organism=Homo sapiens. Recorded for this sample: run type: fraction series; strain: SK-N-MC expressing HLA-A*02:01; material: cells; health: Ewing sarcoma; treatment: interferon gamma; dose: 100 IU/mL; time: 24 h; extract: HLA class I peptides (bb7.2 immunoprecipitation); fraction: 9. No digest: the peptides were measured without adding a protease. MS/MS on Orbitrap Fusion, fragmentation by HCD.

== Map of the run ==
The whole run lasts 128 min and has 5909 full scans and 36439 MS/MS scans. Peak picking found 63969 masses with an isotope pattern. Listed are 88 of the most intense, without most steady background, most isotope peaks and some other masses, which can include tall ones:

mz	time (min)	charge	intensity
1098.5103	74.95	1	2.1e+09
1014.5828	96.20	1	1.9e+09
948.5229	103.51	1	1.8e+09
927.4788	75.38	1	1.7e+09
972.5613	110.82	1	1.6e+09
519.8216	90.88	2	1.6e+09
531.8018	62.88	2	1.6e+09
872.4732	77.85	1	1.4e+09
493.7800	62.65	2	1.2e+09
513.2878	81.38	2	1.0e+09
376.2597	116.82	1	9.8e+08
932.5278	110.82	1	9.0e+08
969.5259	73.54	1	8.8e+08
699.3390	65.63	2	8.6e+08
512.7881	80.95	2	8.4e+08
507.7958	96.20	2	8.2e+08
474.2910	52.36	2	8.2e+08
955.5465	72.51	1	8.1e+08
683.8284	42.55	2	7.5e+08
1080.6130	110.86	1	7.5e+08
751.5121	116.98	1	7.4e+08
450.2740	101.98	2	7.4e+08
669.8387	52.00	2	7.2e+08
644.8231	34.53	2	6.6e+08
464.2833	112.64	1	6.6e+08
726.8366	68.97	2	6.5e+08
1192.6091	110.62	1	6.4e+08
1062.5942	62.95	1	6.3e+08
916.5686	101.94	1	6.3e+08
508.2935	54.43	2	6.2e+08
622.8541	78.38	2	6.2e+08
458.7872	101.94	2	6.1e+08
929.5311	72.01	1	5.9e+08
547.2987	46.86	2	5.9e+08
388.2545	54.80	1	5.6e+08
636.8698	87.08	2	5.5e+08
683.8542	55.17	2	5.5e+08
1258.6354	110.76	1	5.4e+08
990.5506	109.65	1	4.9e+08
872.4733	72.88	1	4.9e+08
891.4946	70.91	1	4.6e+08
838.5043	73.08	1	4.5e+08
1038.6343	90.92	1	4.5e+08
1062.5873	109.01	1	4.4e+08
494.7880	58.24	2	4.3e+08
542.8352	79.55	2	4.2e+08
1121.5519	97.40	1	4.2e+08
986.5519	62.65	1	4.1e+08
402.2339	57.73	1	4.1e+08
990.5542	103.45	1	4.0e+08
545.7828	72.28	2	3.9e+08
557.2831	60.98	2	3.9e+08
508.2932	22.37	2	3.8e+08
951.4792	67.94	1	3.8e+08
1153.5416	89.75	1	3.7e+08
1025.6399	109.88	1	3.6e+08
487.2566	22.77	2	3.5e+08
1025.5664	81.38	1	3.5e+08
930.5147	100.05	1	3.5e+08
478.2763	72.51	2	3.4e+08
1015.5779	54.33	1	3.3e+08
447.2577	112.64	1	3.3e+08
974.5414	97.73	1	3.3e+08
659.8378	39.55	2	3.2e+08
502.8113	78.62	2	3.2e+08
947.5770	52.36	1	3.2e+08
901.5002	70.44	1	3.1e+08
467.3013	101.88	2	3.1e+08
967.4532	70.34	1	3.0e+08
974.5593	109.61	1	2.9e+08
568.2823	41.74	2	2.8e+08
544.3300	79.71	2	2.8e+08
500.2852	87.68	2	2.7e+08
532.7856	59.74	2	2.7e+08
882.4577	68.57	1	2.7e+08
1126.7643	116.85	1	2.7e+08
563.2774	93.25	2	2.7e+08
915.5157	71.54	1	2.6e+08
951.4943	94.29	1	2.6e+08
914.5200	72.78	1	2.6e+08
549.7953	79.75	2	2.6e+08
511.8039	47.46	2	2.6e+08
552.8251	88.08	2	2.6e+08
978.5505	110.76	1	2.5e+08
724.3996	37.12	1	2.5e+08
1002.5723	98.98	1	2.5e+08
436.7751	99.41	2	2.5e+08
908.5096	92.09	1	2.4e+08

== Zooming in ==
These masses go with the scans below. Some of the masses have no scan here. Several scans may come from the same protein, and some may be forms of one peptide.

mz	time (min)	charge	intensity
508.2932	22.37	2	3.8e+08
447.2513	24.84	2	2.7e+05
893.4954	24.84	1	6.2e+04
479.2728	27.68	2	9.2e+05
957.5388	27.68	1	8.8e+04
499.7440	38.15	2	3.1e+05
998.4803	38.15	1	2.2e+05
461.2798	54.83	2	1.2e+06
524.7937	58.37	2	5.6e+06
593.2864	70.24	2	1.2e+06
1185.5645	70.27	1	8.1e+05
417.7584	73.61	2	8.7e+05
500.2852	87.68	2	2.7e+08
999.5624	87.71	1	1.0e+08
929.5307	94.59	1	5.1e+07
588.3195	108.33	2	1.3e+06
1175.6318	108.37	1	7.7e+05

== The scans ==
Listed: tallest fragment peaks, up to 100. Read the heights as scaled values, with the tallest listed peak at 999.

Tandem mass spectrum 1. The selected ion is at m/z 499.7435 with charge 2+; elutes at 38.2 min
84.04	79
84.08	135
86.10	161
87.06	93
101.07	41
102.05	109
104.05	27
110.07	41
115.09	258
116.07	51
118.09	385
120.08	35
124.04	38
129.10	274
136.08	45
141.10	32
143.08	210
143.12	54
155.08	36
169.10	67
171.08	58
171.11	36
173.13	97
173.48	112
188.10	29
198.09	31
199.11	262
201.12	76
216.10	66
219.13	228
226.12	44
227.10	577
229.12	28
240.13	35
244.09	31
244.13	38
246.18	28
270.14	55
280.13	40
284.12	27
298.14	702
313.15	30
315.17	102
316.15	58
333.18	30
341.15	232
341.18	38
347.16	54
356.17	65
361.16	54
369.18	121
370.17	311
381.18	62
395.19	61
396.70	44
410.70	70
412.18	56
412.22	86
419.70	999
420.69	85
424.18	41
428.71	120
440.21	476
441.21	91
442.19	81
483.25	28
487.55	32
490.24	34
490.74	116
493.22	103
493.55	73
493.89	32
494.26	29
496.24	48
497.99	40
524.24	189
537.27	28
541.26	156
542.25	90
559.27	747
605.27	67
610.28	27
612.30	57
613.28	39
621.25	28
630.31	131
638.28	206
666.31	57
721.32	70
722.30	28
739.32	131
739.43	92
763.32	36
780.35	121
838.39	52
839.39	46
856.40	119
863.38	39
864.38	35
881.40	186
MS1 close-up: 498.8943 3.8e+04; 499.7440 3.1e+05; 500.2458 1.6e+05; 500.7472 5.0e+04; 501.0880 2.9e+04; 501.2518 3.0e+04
Potential peptides:
1. AAPEAPENTV | 0.99
Protein: Caspase activity and apoptosis inhibitor 1 (CAAP1, Q9H8G2)
Assignments:
- 118.09: y1
- 219.13: y2
- 333.18: y3
- 559.27: y5
- 630.31: y6
- 856.40: y8
- 143.08: b2
- 240.13: b3
- 369.18: b4
- 440.21: b5
- 537.27: b6
- 666.31: b7
- 780.35: b8
- 881.40: b9
- 201.12: y2-H2O
- 315.17: y3-H2O
- 316.15: y3-NH3
- 541.26: y5-H2O
- 542.25: y5-NH3
- 612.30: y6-H2O
- 613.28: y6-NH3
- 838.39: y8-H2O
- 763.32: b8-NH3
- 863.38: b9-H2O
- 864.38: b9-NH3
- 115.09: a2
- 341.18: a4
- 412.22: a5
- 490.74: precursor-H2O 2+
- 280.13: int. APE-H2O
- 298.14: int. APE
- 341.15: int. PEN
- 395.19: int. PEAP
- 412.18: int. APEN
- 442.19: int. PENT
- 524.24: int. PEAPE
- 638.28: int. PEAPEN
- 84.04: E-H2O immonium
- 87.06: N immonium
- 102.05: E immonium

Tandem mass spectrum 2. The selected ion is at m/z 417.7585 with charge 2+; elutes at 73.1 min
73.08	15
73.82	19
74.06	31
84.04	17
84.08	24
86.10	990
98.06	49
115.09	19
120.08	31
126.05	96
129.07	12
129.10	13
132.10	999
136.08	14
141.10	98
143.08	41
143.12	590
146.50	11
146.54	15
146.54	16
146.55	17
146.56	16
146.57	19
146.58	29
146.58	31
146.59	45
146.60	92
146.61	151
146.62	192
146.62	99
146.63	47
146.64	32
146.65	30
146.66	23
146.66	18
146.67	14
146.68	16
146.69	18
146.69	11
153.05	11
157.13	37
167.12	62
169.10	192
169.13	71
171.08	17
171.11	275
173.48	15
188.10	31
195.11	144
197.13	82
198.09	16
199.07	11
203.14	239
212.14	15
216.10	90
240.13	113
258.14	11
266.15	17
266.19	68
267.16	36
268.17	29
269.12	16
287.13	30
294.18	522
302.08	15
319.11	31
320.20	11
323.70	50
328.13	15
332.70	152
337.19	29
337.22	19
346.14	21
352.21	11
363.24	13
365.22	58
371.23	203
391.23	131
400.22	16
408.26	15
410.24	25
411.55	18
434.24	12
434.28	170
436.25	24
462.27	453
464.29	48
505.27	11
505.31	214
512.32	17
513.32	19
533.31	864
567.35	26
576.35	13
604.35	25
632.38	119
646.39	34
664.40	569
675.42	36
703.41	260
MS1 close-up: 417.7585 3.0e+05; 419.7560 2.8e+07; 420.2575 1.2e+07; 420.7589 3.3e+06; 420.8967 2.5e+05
Potential peptides:
1. AVPPVPAAL | 0.99
Protein: Zinc finger CCCH domain-containing protein 4 (ZC3H4, Q9UPT8)
Assignments:
- 132.10: y1
- 203.14: y2
- 371.23: y4
- 567.35: y6
- 664.40: y7
- 171.11: b2
- 268.17: b3
- 365.22: b4
- 464.29: b5
- 632.38: b7
- 703.41: b8
- 143.12: a2
- 337.22: a4
- 675.42: a8
- 115.09: int. AA-CO
- 141.10: int. PA-CO
- 143.08: int. AA
- 167.12: int. PP-CO
- 169.10: int. PA
- 169.13: int. VP-CO
- 195.11: int. PP
- 197.13: int. VP
- 240.13: int. PAA
- 294.18: int. VPP
- 391.23: int. PPVP
- 436.25: int. PVPAA
- 462.27: int. PPVPA
- 533.31: int. PPVPAA
- 86.10: L/I immonium

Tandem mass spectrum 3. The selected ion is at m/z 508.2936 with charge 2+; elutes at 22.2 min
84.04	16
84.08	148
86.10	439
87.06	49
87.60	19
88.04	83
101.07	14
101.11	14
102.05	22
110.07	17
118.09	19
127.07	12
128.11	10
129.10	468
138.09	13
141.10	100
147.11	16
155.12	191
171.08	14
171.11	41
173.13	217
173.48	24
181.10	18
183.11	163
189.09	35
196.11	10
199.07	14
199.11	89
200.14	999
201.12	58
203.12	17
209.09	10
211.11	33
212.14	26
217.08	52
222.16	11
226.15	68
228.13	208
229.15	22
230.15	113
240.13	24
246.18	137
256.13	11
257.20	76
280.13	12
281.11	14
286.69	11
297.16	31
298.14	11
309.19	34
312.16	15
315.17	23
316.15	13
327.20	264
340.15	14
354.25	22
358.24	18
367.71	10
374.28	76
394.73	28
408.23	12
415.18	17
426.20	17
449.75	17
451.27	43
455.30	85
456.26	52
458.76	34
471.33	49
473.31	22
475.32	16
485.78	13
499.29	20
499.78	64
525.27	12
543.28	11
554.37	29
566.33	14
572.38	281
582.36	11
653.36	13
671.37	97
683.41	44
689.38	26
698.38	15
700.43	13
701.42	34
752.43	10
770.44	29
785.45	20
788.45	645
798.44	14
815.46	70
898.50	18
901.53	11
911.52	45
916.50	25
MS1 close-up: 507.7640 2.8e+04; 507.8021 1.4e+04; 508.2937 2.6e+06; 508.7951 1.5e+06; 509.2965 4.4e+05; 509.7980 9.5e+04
Potential peptides:
1. NISEPTKKV | 0.99
Protein: Fibrinogen silencer-binding protein (FSBP, O95073)
Assignments:
- 118.09: y1
- 246.18: y2
- 374.28: y3
- 475.32: y4
- 572.38: y5
- 286.69: y5 2+
- 701.42: y6
- 788.45: y7
- 394.73: y7 2+
- 901.53: y8
- 451.27: y8 2+
- 228.13: b2
- 315.17: b3
- 898.50: b8
- 449.75: b8 2+
- 229.15: y2-NH3
- 554.37: y5-H2O
- 683.41: y6-H2O
- 770.44: y7-H2O
- 211.11: b2-NH3
- 297.16: b3-H2O
- 298.14: b3-NH3
- 426.20: b4-H2O
- 87.06: a1
- 200.14: a2
- 499.29: precursor-H2O 2+
- 499.78: precursor-NH3 2+
- 171.11: int. PT-CO
- 181.10: int. PT-H2O
- 189.09: int. SE-CO
- 199.07: int. SE-H2O
- 199.11: int. PT
- 212.14: int. TK-H2O
- 217.08: int. SE
- 230.15: int. TK
- 257.20: int. KK
- 309.19: int. PTK-H2O
- 327.20: int. PTK
- 358.24: int. TKK
- 415.18: int. SEPT
- 455.30: int. PTKK
- 84.04: E-H2O immonium
- 84.08: K-NH3 immonium
- 86.10: L/I immonium
- 101.11: K immonium
- 102.05: E immonium
Another precursor seems to contribute: SLDTQPKKV, 2+, precursor 508.29. Ions: b2 201.12, b3 316.15, y4 471.33, y6 700.43, y7 815.46

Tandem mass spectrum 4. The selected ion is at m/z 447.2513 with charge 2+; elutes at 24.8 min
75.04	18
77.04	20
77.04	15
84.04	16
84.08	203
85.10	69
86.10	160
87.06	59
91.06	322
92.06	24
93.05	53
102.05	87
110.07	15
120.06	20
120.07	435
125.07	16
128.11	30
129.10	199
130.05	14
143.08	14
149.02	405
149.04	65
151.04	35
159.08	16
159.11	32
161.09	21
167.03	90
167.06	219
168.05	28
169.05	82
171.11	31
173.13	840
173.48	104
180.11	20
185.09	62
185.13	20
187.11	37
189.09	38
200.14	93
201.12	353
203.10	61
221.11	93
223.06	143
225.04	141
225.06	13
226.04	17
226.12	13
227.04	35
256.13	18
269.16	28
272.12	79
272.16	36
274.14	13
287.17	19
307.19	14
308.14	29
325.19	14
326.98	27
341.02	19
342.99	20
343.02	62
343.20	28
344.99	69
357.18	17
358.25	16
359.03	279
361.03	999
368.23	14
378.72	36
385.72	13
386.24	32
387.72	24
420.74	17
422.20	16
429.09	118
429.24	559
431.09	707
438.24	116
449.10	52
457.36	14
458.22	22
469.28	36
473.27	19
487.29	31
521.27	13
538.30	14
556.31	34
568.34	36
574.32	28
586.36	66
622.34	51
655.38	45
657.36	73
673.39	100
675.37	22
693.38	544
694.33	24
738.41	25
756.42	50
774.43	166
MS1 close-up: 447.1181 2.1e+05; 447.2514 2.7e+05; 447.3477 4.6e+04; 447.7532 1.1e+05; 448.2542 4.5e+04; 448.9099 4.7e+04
Potential peptides:
1. SLAKSVSTT | 0.99
Protein: Rho guanine nucleotide exchange factor 2 (ARHGEF2, Q92974)
Assignments:
- 120.07: y1
- 221.11: y2
- 308.14: y3
- 622.34: y6
- 693.38: y7
- 201.12: b2
- 272.16: b3
- 487.29: b5
- 586.36: b6
- 673.39: b7
- 774.43: b8
- 387.72: b8 2+
- 102.05: y1-H2O
- 203.10: y2-H2O
- 675.37: y7-H2O
- 469.28: b5-H2O
- 568.34: b6-H2O
- 655.38: b7-H2O
- 756.42: b8-H2O
- 378.72: b8-H2O 2+
- 173.13: a2
- 438.24: precursor-H2O 2+
- 256.13: int. SVS-H2O
- 269.16: int. AKS-H2O
- 274.14: int. SVS
- 287.17: int. AKS
- 386.24: int. AKSV
- 84.08: K-NH3 immonium
- 86.10: L/I immonium

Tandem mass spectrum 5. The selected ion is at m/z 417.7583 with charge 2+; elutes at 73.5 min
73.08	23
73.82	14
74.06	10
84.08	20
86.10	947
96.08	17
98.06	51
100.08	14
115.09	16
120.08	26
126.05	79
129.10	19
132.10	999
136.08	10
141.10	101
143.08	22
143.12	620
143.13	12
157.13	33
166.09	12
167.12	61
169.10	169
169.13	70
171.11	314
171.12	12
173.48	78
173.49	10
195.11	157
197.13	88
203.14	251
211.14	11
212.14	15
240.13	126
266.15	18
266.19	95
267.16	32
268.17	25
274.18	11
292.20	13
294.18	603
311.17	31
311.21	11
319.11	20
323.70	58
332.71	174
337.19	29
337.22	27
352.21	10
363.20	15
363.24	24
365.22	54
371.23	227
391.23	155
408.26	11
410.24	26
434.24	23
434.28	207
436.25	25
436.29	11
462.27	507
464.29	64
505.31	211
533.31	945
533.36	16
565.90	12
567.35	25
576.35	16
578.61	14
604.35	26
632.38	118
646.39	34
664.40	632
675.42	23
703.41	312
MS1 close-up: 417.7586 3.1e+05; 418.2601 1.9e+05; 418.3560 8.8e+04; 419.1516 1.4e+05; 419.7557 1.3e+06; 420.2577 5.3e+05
Same precursor as scan 2 and at about the same time. Recurring here: that scan's b5, b7, b8, y1, y2, y4, y6 and y7.
Potential peptides:
1. AVPPVPAAL | 0.99
Protein: Zinc finger CCCH domain-containing protein 4 (ZC3H4, Q9UPT8)
Assignments:
- 132.10: y1
- 203.14: y2
- 274.18: y3
- 371.23: y4
- 567.35: y6
- 664.40: y7
- 171.11: b2
- 268.17: b3
- 365.22: b4
- 464.29: b5
- 632.38: b7
- 703.41: b8
- 143.12: a2
- 337.22: a4
- 436.29: a5
- 675.42: a8
- 115.09: int. AA-CO
- 141.10: int. PA-CO
- 143.08: int. AA
- 167.12: int. PP-CO
- 169.10: int. PA
- 169.13: int. VP-CO
- 195.11: int. PP
- 197.13: int. VP
- 240.13: int. PAA
- 294.18: int. VPP
- 391.23: int. PPVP
- 436.25: int. PVPAA
- 462.27: int. PPVPA
- 533.31: int. PPVPAA
- 86.10: L/I immonium

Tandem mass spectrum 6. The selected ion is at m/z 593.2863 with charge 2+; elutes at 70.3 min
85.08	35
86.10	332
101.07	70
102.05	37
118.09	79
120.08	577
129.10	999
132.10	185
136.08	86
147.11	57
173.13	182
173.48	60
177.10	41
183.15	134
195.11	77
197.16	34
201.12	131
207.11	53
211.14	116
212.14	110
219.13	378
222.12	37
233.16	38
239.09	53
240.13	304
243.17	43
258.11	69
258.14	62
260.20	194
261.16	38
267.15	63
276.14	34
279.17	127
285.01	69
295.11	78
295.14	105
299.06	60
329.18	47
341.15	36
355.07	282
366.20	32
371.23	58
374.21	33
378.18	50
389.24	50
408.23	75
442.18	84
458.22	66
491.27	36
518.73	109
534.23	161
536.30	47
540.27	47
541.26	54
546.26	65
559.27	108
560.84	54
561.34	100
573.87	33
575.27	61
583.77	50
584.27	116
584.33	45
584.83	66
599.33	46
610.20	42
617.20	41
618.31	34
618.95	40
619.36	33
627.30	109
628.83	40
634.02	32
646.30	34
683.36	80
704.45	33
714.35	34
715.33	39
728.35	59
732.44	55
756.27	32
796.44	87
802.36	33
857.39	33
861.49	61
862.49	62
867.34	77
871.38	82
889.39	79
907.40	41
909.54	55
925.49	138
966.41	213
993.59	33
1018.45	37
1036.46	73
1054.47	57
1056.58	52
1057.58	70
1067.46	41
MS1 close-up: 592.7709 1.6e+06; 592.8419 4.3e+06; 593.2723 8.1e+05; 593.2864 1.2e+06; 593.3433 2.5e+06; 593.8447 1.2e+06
Potential peptides:
1. SLQETSSSSFL | 0.99
Protein: Holliday junction recognition protein (HJURP, Q8NCD3)
Assignments:
- 132.10: y1
- 279.17: y2
- 366.20: y3
- 540.27: y5
- 627.30: y6
- 728.35: y7
- 857.39: y8
- 201.12: b2
- 329.18: b3
- 458.22: b4
- 559.27: b5
- 646.30: b6
- 907.40: b9
- 1054.47: b10
- 261.16: y2-H2O
- 541.26: b5-H2O
- 715.33: b7-H2O
- 802.36: b8-H2O
- 889.39: b9-H2O
- 1036.46: b10-H2O
- 173.13: a2
- 618.31: a6
- 584.27: precursor-H2O 2+
- 86.10: L/I immonium
- 101.07: Q immonium
- 102.05: E immonium
- 120.08: F immonium
Another precursor seems to contribute: KM[Oxidation]FFLIEKI, 2+, precursor 592.84. Ions: y2 260.20, b2 276.14, y3 389.24, b5 683.36, b6 796.44, y7 909.54, b7 925.49, y8 1056.58

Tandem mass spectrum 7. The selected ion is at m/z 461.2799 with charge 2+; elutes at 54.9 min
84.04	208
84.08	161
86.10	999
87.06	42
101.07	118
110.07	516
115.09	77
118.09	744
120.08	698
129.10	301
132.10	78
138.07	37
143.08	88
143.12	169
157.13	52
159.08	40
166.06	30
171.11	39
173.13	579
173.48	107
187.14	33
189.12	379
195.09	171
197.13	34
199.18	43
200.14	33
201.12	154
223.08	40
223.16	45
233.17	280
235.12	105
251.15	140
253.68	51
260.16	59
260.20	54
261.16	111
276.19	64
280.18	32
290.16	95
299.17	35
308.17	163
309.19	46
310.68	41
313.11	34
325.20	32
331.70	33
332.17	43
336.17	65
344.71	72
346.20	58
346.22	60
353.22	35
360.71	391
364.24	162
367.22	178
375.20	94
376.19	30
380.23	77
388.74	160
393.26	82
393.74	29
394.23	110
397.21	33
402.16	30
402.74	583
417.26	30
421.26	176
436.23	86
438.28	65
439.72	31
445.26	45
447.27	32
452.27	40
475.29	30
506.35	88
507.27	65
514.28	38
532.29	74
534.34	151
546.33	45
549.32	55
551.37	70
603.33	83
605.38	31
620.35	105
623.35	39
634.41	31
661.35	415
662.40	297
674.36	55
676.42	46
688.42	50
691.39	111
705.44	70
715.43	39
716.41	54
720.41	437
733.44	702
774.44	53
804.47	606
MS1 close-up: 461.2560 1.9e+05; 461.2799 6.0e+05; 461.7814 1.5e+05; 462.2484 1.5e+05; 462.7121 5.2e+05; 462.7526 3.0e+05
Potential peptides:
1. LLHGLQAAV | 0.98
Protein: Rho guanine nucleotide exchange factor 2 (ARHGEF2, Q92974)
Assignments:
- 118.09: y1
- 189.12: y2
- 260.16: y3
- 364.24: b3
- 421.26: b4
- 534.34: b5
- 662.40: b6
- 331.70: b6 2+
- 733.44: b7
- 367.22: b7 2+
- 804.47: b8
- 402.74: b8 2+
- 171.11: y2-H2O
- 346.22: b3-H2O
- 715.43: b7-H2O
- 716.41: b7-NH3
- 393.74: b8-H2O 2+
- 394.23: b8-NH3 2+
- 199.18: a2
- 393.26: a4
- 506.35: a5
- 634.41: a6
- 705.44: a7
- 452.27: precursor-H2O 2+
- 115.09: int. AA-CO
- 143.08: int. AA
- 195.09: int. HG
- 223.16: int. LH-CO
- 251.15: int. LH
- 299.17: int. GLQ
- 308.17: int. LHG
- 436.23: int. HGLQ
- 84.04: Q-NH3 immonium
- 86.10: L/I immonium
- 101.07: Q immonium
- 110.07: H immonium

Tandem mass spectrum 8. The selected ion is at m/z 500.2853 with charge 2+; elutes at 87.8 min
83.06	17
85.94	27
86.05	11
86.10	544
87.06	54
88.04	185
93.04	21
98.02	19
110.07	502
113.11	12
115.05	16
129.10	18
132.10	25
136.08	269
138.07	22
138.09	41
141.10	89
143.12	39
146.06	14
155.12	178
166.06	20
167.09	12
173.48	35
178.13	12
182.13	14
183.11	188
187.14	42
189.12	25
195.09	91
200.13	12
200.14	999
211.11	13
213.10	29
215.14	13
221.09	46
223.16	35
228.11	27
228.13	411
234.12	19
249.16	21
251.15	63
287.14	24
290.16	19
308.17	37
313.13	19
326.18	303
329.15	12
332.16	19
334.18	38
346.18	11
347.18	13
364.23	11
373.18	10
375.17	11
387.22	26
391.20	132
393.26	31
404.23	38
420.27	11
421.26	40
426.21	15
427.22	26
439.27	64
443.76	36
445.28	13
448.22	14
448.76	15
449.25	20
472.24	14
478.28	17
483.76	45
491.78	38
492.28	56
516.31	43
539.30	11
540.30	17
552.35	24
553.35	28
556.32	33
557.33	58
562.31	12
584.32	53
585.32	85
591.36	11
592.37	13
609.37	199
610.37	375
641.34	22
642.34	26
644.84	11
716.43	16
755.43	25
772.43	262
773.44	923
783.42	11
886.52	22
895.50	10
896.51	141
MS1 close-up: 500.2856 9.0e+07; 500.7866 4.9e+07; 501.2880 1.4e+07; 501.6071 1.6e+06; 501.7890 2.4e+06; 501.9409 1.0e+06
Potential peptides:
1. NLYGLLHGL | 0.99
Protein: Rho guanine nucleotide exchange factor 2 (ARHGEF2, Q92974)
Assignments:
- 132.10: y1
- 189.12: y2
- 326.18: y3
- 439.27: y4
- 552.35: y5
- 609.37: y6
- 772.43: y7
- 228.13: b2
- 391.20: b3
- 448.22: b4
- 308.17: y3-H2O
- 421.26: y4-H2O
- 211.11: b2-NH3
- 373.18: b3-H2O
- 87.06: a1
- 200.14: a2
- 167.09: int. HG-CO
- 195.09: int. HG
- 221.09: int. YG
- 223.16: int. LH-CO
- 251.15: int. LH
- 334.18: int. LYG
- 364.23: int. LLH
- 86.10: L/I immonium
- 110.07: H immonium
- 136.08: Y immonium

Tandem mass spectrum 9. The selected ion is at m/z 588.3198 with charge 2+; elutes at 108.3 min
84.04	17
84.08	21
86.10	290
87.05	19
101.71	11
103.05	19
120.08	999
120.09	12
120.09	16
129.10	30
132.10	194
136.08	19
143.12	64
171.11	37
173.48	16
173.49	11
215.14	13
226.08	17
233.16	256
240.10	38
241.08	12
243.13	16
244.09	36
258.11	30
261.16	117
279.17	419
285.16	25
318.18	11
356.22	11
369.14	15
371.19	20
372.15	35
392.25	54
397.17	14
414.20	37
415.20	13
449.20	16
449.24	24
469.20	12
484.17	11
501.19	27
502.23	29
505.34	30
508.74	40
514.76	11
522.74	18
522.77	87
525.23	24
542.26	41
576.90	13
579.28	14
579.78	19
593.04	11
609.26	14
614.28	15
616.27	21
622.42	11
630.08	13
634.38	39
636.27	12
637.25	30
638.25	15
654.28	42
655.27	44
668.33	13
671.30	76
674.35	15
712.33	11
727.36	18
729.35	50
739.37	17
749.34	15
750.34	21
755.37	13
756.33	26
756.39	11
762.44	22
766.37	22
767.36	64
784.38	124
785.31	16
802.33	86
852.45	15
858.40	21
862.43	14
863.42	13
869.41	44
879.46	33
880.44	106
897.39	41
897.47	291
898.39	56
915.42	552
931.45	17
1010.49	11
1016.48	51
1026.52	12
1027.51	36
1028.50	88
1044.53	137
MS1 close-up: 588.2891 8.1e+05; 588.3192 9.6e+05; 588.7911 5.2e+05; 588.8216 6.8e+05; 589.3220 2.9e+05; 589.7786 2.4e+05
Potential peptides:
1. GLNEQELLFL | 0.99
Protein: ADP-dependent glucokinase (ADPGK, Q9BRR6)
Assignments:
- 132.10: y1
- 279.17: y2
- 392.25: y3
- 505.34: y4
- 634.38: y5
- 762.44: y6
- 171.11: b2
- 285.16: b3
- 414.20: b4
- 542.26: b5
- 671.30: b6
- 784.38: b7
- 897.47: b8
- 1044.53: b9
- 261.16: y2-H2O
- 397.17: b4-NH3
- 525.23: b5-NH3
- 654.28: b6-NH3
- 766.37: b7-H2O
- 767.36: b7-NH3
- 879.46: b8-H2O
- 880.44: b8-NH3
- 1026.52: b9-H2O
- 1027.51: b9-NH3
- 143.12: a2
- 756.39: a7
- 215.14: int. EL-CO
- 226.08: int. NE-H2O
- 240.10: int. EQ-H2O
- 243.13: int. EL
- 244.09: int. NE
- 258.11: int. EQ
- 356.22: int. ELL
- 371.19: int. QEL
- 372.15: int. NEQ
- 501.19: int. NEQE
- 84.04: E-H2O immonium
- 86.10: L/I immonium
- 87.05: N immonium
- 120.08: F immonium

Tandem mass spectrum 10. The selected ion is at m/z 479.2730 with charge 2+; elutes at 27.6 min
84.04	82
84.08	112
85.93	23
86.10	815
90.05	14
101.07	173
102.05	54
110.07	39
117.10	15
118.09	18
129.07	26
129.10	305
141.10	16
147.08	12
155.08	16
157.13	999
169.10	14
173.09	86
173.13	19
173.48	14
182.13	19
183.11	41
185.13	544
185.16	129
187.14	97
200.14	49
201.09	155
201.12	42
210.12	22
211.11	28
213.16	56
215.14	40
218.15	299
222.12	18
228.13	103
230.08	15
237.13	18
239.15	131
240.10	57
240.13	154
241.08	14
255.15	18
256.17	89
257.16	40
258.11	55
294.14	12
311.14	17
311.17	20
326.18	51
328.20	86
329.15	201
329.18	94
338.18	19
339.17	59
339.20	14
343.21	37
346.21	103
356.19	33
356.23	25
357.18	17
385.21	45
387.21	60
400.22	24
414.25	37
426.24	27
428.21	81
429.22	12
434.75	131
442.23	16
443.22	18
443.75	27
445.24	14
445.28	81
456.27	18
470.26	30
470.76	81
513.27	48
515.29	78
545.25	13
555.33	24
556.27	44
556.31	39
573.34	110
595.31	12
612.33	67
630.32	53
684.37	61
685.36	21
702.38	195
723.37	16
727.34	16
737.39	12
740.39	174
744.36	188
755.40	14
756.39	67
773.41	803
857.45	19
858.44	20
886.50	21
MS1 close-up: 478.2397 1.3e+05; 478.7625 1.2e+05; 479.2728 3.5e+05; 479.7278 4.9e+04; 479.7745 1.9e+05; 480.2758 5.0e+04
Potential peptides:
1. ALAEQVQKA | 0.99
Protein: Uncharacterized protein C1orf50 (C1orf50, Q9BV19)
Assignments:
- 90.05: y1
- 218.15: y2
- 346.21: y3
- 445.28: y4
- 573.34: y5
- 702.38: y6
- 773.41: y7
- 387.21: y7 2+
- 886.50: y8
- 443.75: y8 2+
- 185.13: b2
- 256.17: b3
- 385.21: b4
- 513.27: b5
- 612.33: b6
- 740.39: b7
- 434.75: b8 2+
- 200.14: y2-H2O
- 201.12: y2-NH3
- 328.20: y3-H2O
- 329.18: y3-NH3
- 556.31: y5-NH3
- 684.37: y6-H2O
- 685.36: y6-NH3
- 755.40: y7-H2O
- 756.39: y7-NH3
- 595.31: b6-NH3
- 723.37: b7-NH3
- 426.24: b8-NH3 2+
- 157.13: a2
- 470.26: precursor-H2O 2+
- 470.76: precursor-NH3 2+
- 173.09: int. AE-CO
- 201.09: int. AE
- 228.13: int. QV
- 240.10: int. EQ-H2O
- 257.16: int. QK
- 258.11: int. EQ
- 311.14: int. AEQ-H2O
- 329.15: int. AEQ
- 339.17: int. EQV-H2O
- 356.19: int. QVQ
- 356.23: int. VQK
- 357.18: int. EQV
- 428.21: int. AEQV
- 442.23: int. LAEQ
- 84.04: E-H2O immonium
- 84.08: K-NH3 immonium
- 86.10: L/I immonium
- 101.07: Q immonium
- 102.05: E immonium

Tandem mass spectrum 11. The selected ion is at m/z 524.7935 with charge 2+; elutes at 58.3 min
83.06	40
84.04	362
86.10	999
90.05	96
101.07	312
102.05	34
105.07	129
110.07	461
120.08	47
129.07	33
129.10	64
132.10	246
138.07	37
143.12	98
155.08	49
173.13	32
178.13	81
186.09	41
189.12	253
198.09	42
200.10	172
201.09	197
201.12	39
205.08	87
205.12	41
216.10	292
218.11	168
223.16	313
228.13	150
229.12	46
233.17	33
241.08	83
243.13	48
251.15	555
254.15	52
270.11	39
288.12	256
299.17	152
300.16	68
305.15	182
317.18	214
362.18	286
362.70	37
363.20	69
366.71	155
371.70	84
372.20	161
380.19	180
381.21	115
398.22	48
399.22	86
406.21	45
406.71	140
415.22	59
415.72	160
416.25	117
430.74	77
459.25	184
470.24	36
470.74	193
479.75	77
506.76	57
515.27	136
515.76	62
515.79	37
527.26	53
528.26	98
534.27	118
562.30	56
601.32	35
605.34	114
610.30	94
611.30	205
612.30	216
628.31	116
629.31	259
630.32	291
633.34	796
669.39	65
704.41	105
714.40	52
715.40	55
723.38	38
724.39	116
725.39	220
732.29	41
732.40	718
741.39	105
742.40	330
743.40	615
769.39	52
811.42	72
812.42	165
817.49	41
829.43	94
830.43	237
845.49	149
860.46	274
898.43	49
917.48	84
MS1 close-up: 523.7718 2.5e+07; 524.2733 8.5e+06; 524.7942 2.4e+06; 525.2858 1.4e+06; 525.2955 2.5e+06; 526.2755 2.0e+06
Potential peptides:
1. HLEPGVVQGL | 0.99
Protein: Rho guanine nucleotide exchange factor 2 (ARHGEF2, Q92974)
Assignments:
- 132.10: y1
- 189.12: y2
- 317.18: y3
- 416.25: y4
- 669.39: y7
- 251.15: b2
- 380.19: b3
- 534.27: b5
- 633.34: b6
- 732.40: b7
- 366.71: b7 2+
- 860.46: b8
- 430.74: b8 2+
- 917.48: b9
- 459.25: b9 2+
- 299.17: y3-H2O
- 300.16: y3-NH3
- 399.22: y4-NH3
- 362.18: b3-H2O
- 714.40: b7-H2O
- 223.16: a2
- 605.34: a6
- 704.41: a7
- 515.79: precursor-H2O 2+
- 155.08: int. PG
- 186.09: int. QG
- 228.13: int. VQ
- 243.13: int. LE
- 254.15: int. PGV
- 84.04: E-H2O immonium
- 86.10: L/I immonium
- 101.07: Q immonium
- 102.05: E immonium
- 110.07: H immonium
Another precursor seems to contribute: HLFETISQA, 2+, precursor 523.27. Ions: y1 90.05, y2 218.11, y3 305.15, b3 398.22, b4 527.26, b5 628.31, b6 741.39

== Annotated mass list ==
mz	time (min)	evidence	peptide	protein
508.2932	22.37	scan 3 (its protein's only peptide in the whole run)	NISEPTKKV	FSBP (rests on one peptide)
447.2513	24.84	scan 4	SLAKSVSTT	ARHGEF2
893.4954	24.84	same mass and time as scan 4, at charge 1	SLAKSVSTT	ARHGEF2
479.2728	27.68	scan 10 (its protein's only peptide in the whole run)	ALAEQVQKA	C1orf50 (rests on one peptide)
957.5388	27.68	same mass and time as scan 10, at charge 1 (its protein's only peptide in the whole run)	ALAEQVQKA	C1orf50 (rests on one peptide)
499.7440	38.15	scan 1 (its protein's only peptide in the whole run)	AAPEAPENTV	CAAP1 (rests on one peptide)
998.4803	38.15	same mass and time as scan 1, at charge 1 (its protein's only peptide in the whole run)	AAPEAPENTV	CAAP1 (rests on one peptide)
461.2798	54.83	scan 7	LLHGLQAAV	ARHGEF2
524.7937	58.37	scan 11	HLEPGVVQGL	ARHGEF2
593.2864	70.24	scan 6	SLQETSSSSFL	HJURP
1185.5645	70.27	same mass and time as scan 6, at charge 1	SLQETSSSSFL	HJURP
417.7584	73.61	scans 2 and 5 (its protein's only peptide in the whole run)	AVPPVPAAL	ZC3H4 (rests on one peptide)
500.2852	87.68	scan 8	NLYGLLHGL	ARHGEF2
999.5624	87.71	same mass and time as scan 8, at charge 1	NLYGLLHGL	ARHGEF2
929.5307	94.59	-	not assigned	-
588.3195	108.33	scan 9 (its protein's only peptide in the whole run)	GLNEQELLFL	ADPGK (rests on one peptide)
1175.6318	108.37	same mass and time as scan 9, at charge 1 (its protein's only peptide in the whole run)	GLNEQELLFL	ADPGK (rests on one peptide)

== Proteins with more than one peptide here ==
- Scans 4, 7, 8 and 11: 4 peptides of Rho guanine nucleotide exchange factor 2 (ARHGEF2, Q92974). These scans cover residues 145-153, 270-279 and 744-756 of its 986 residues.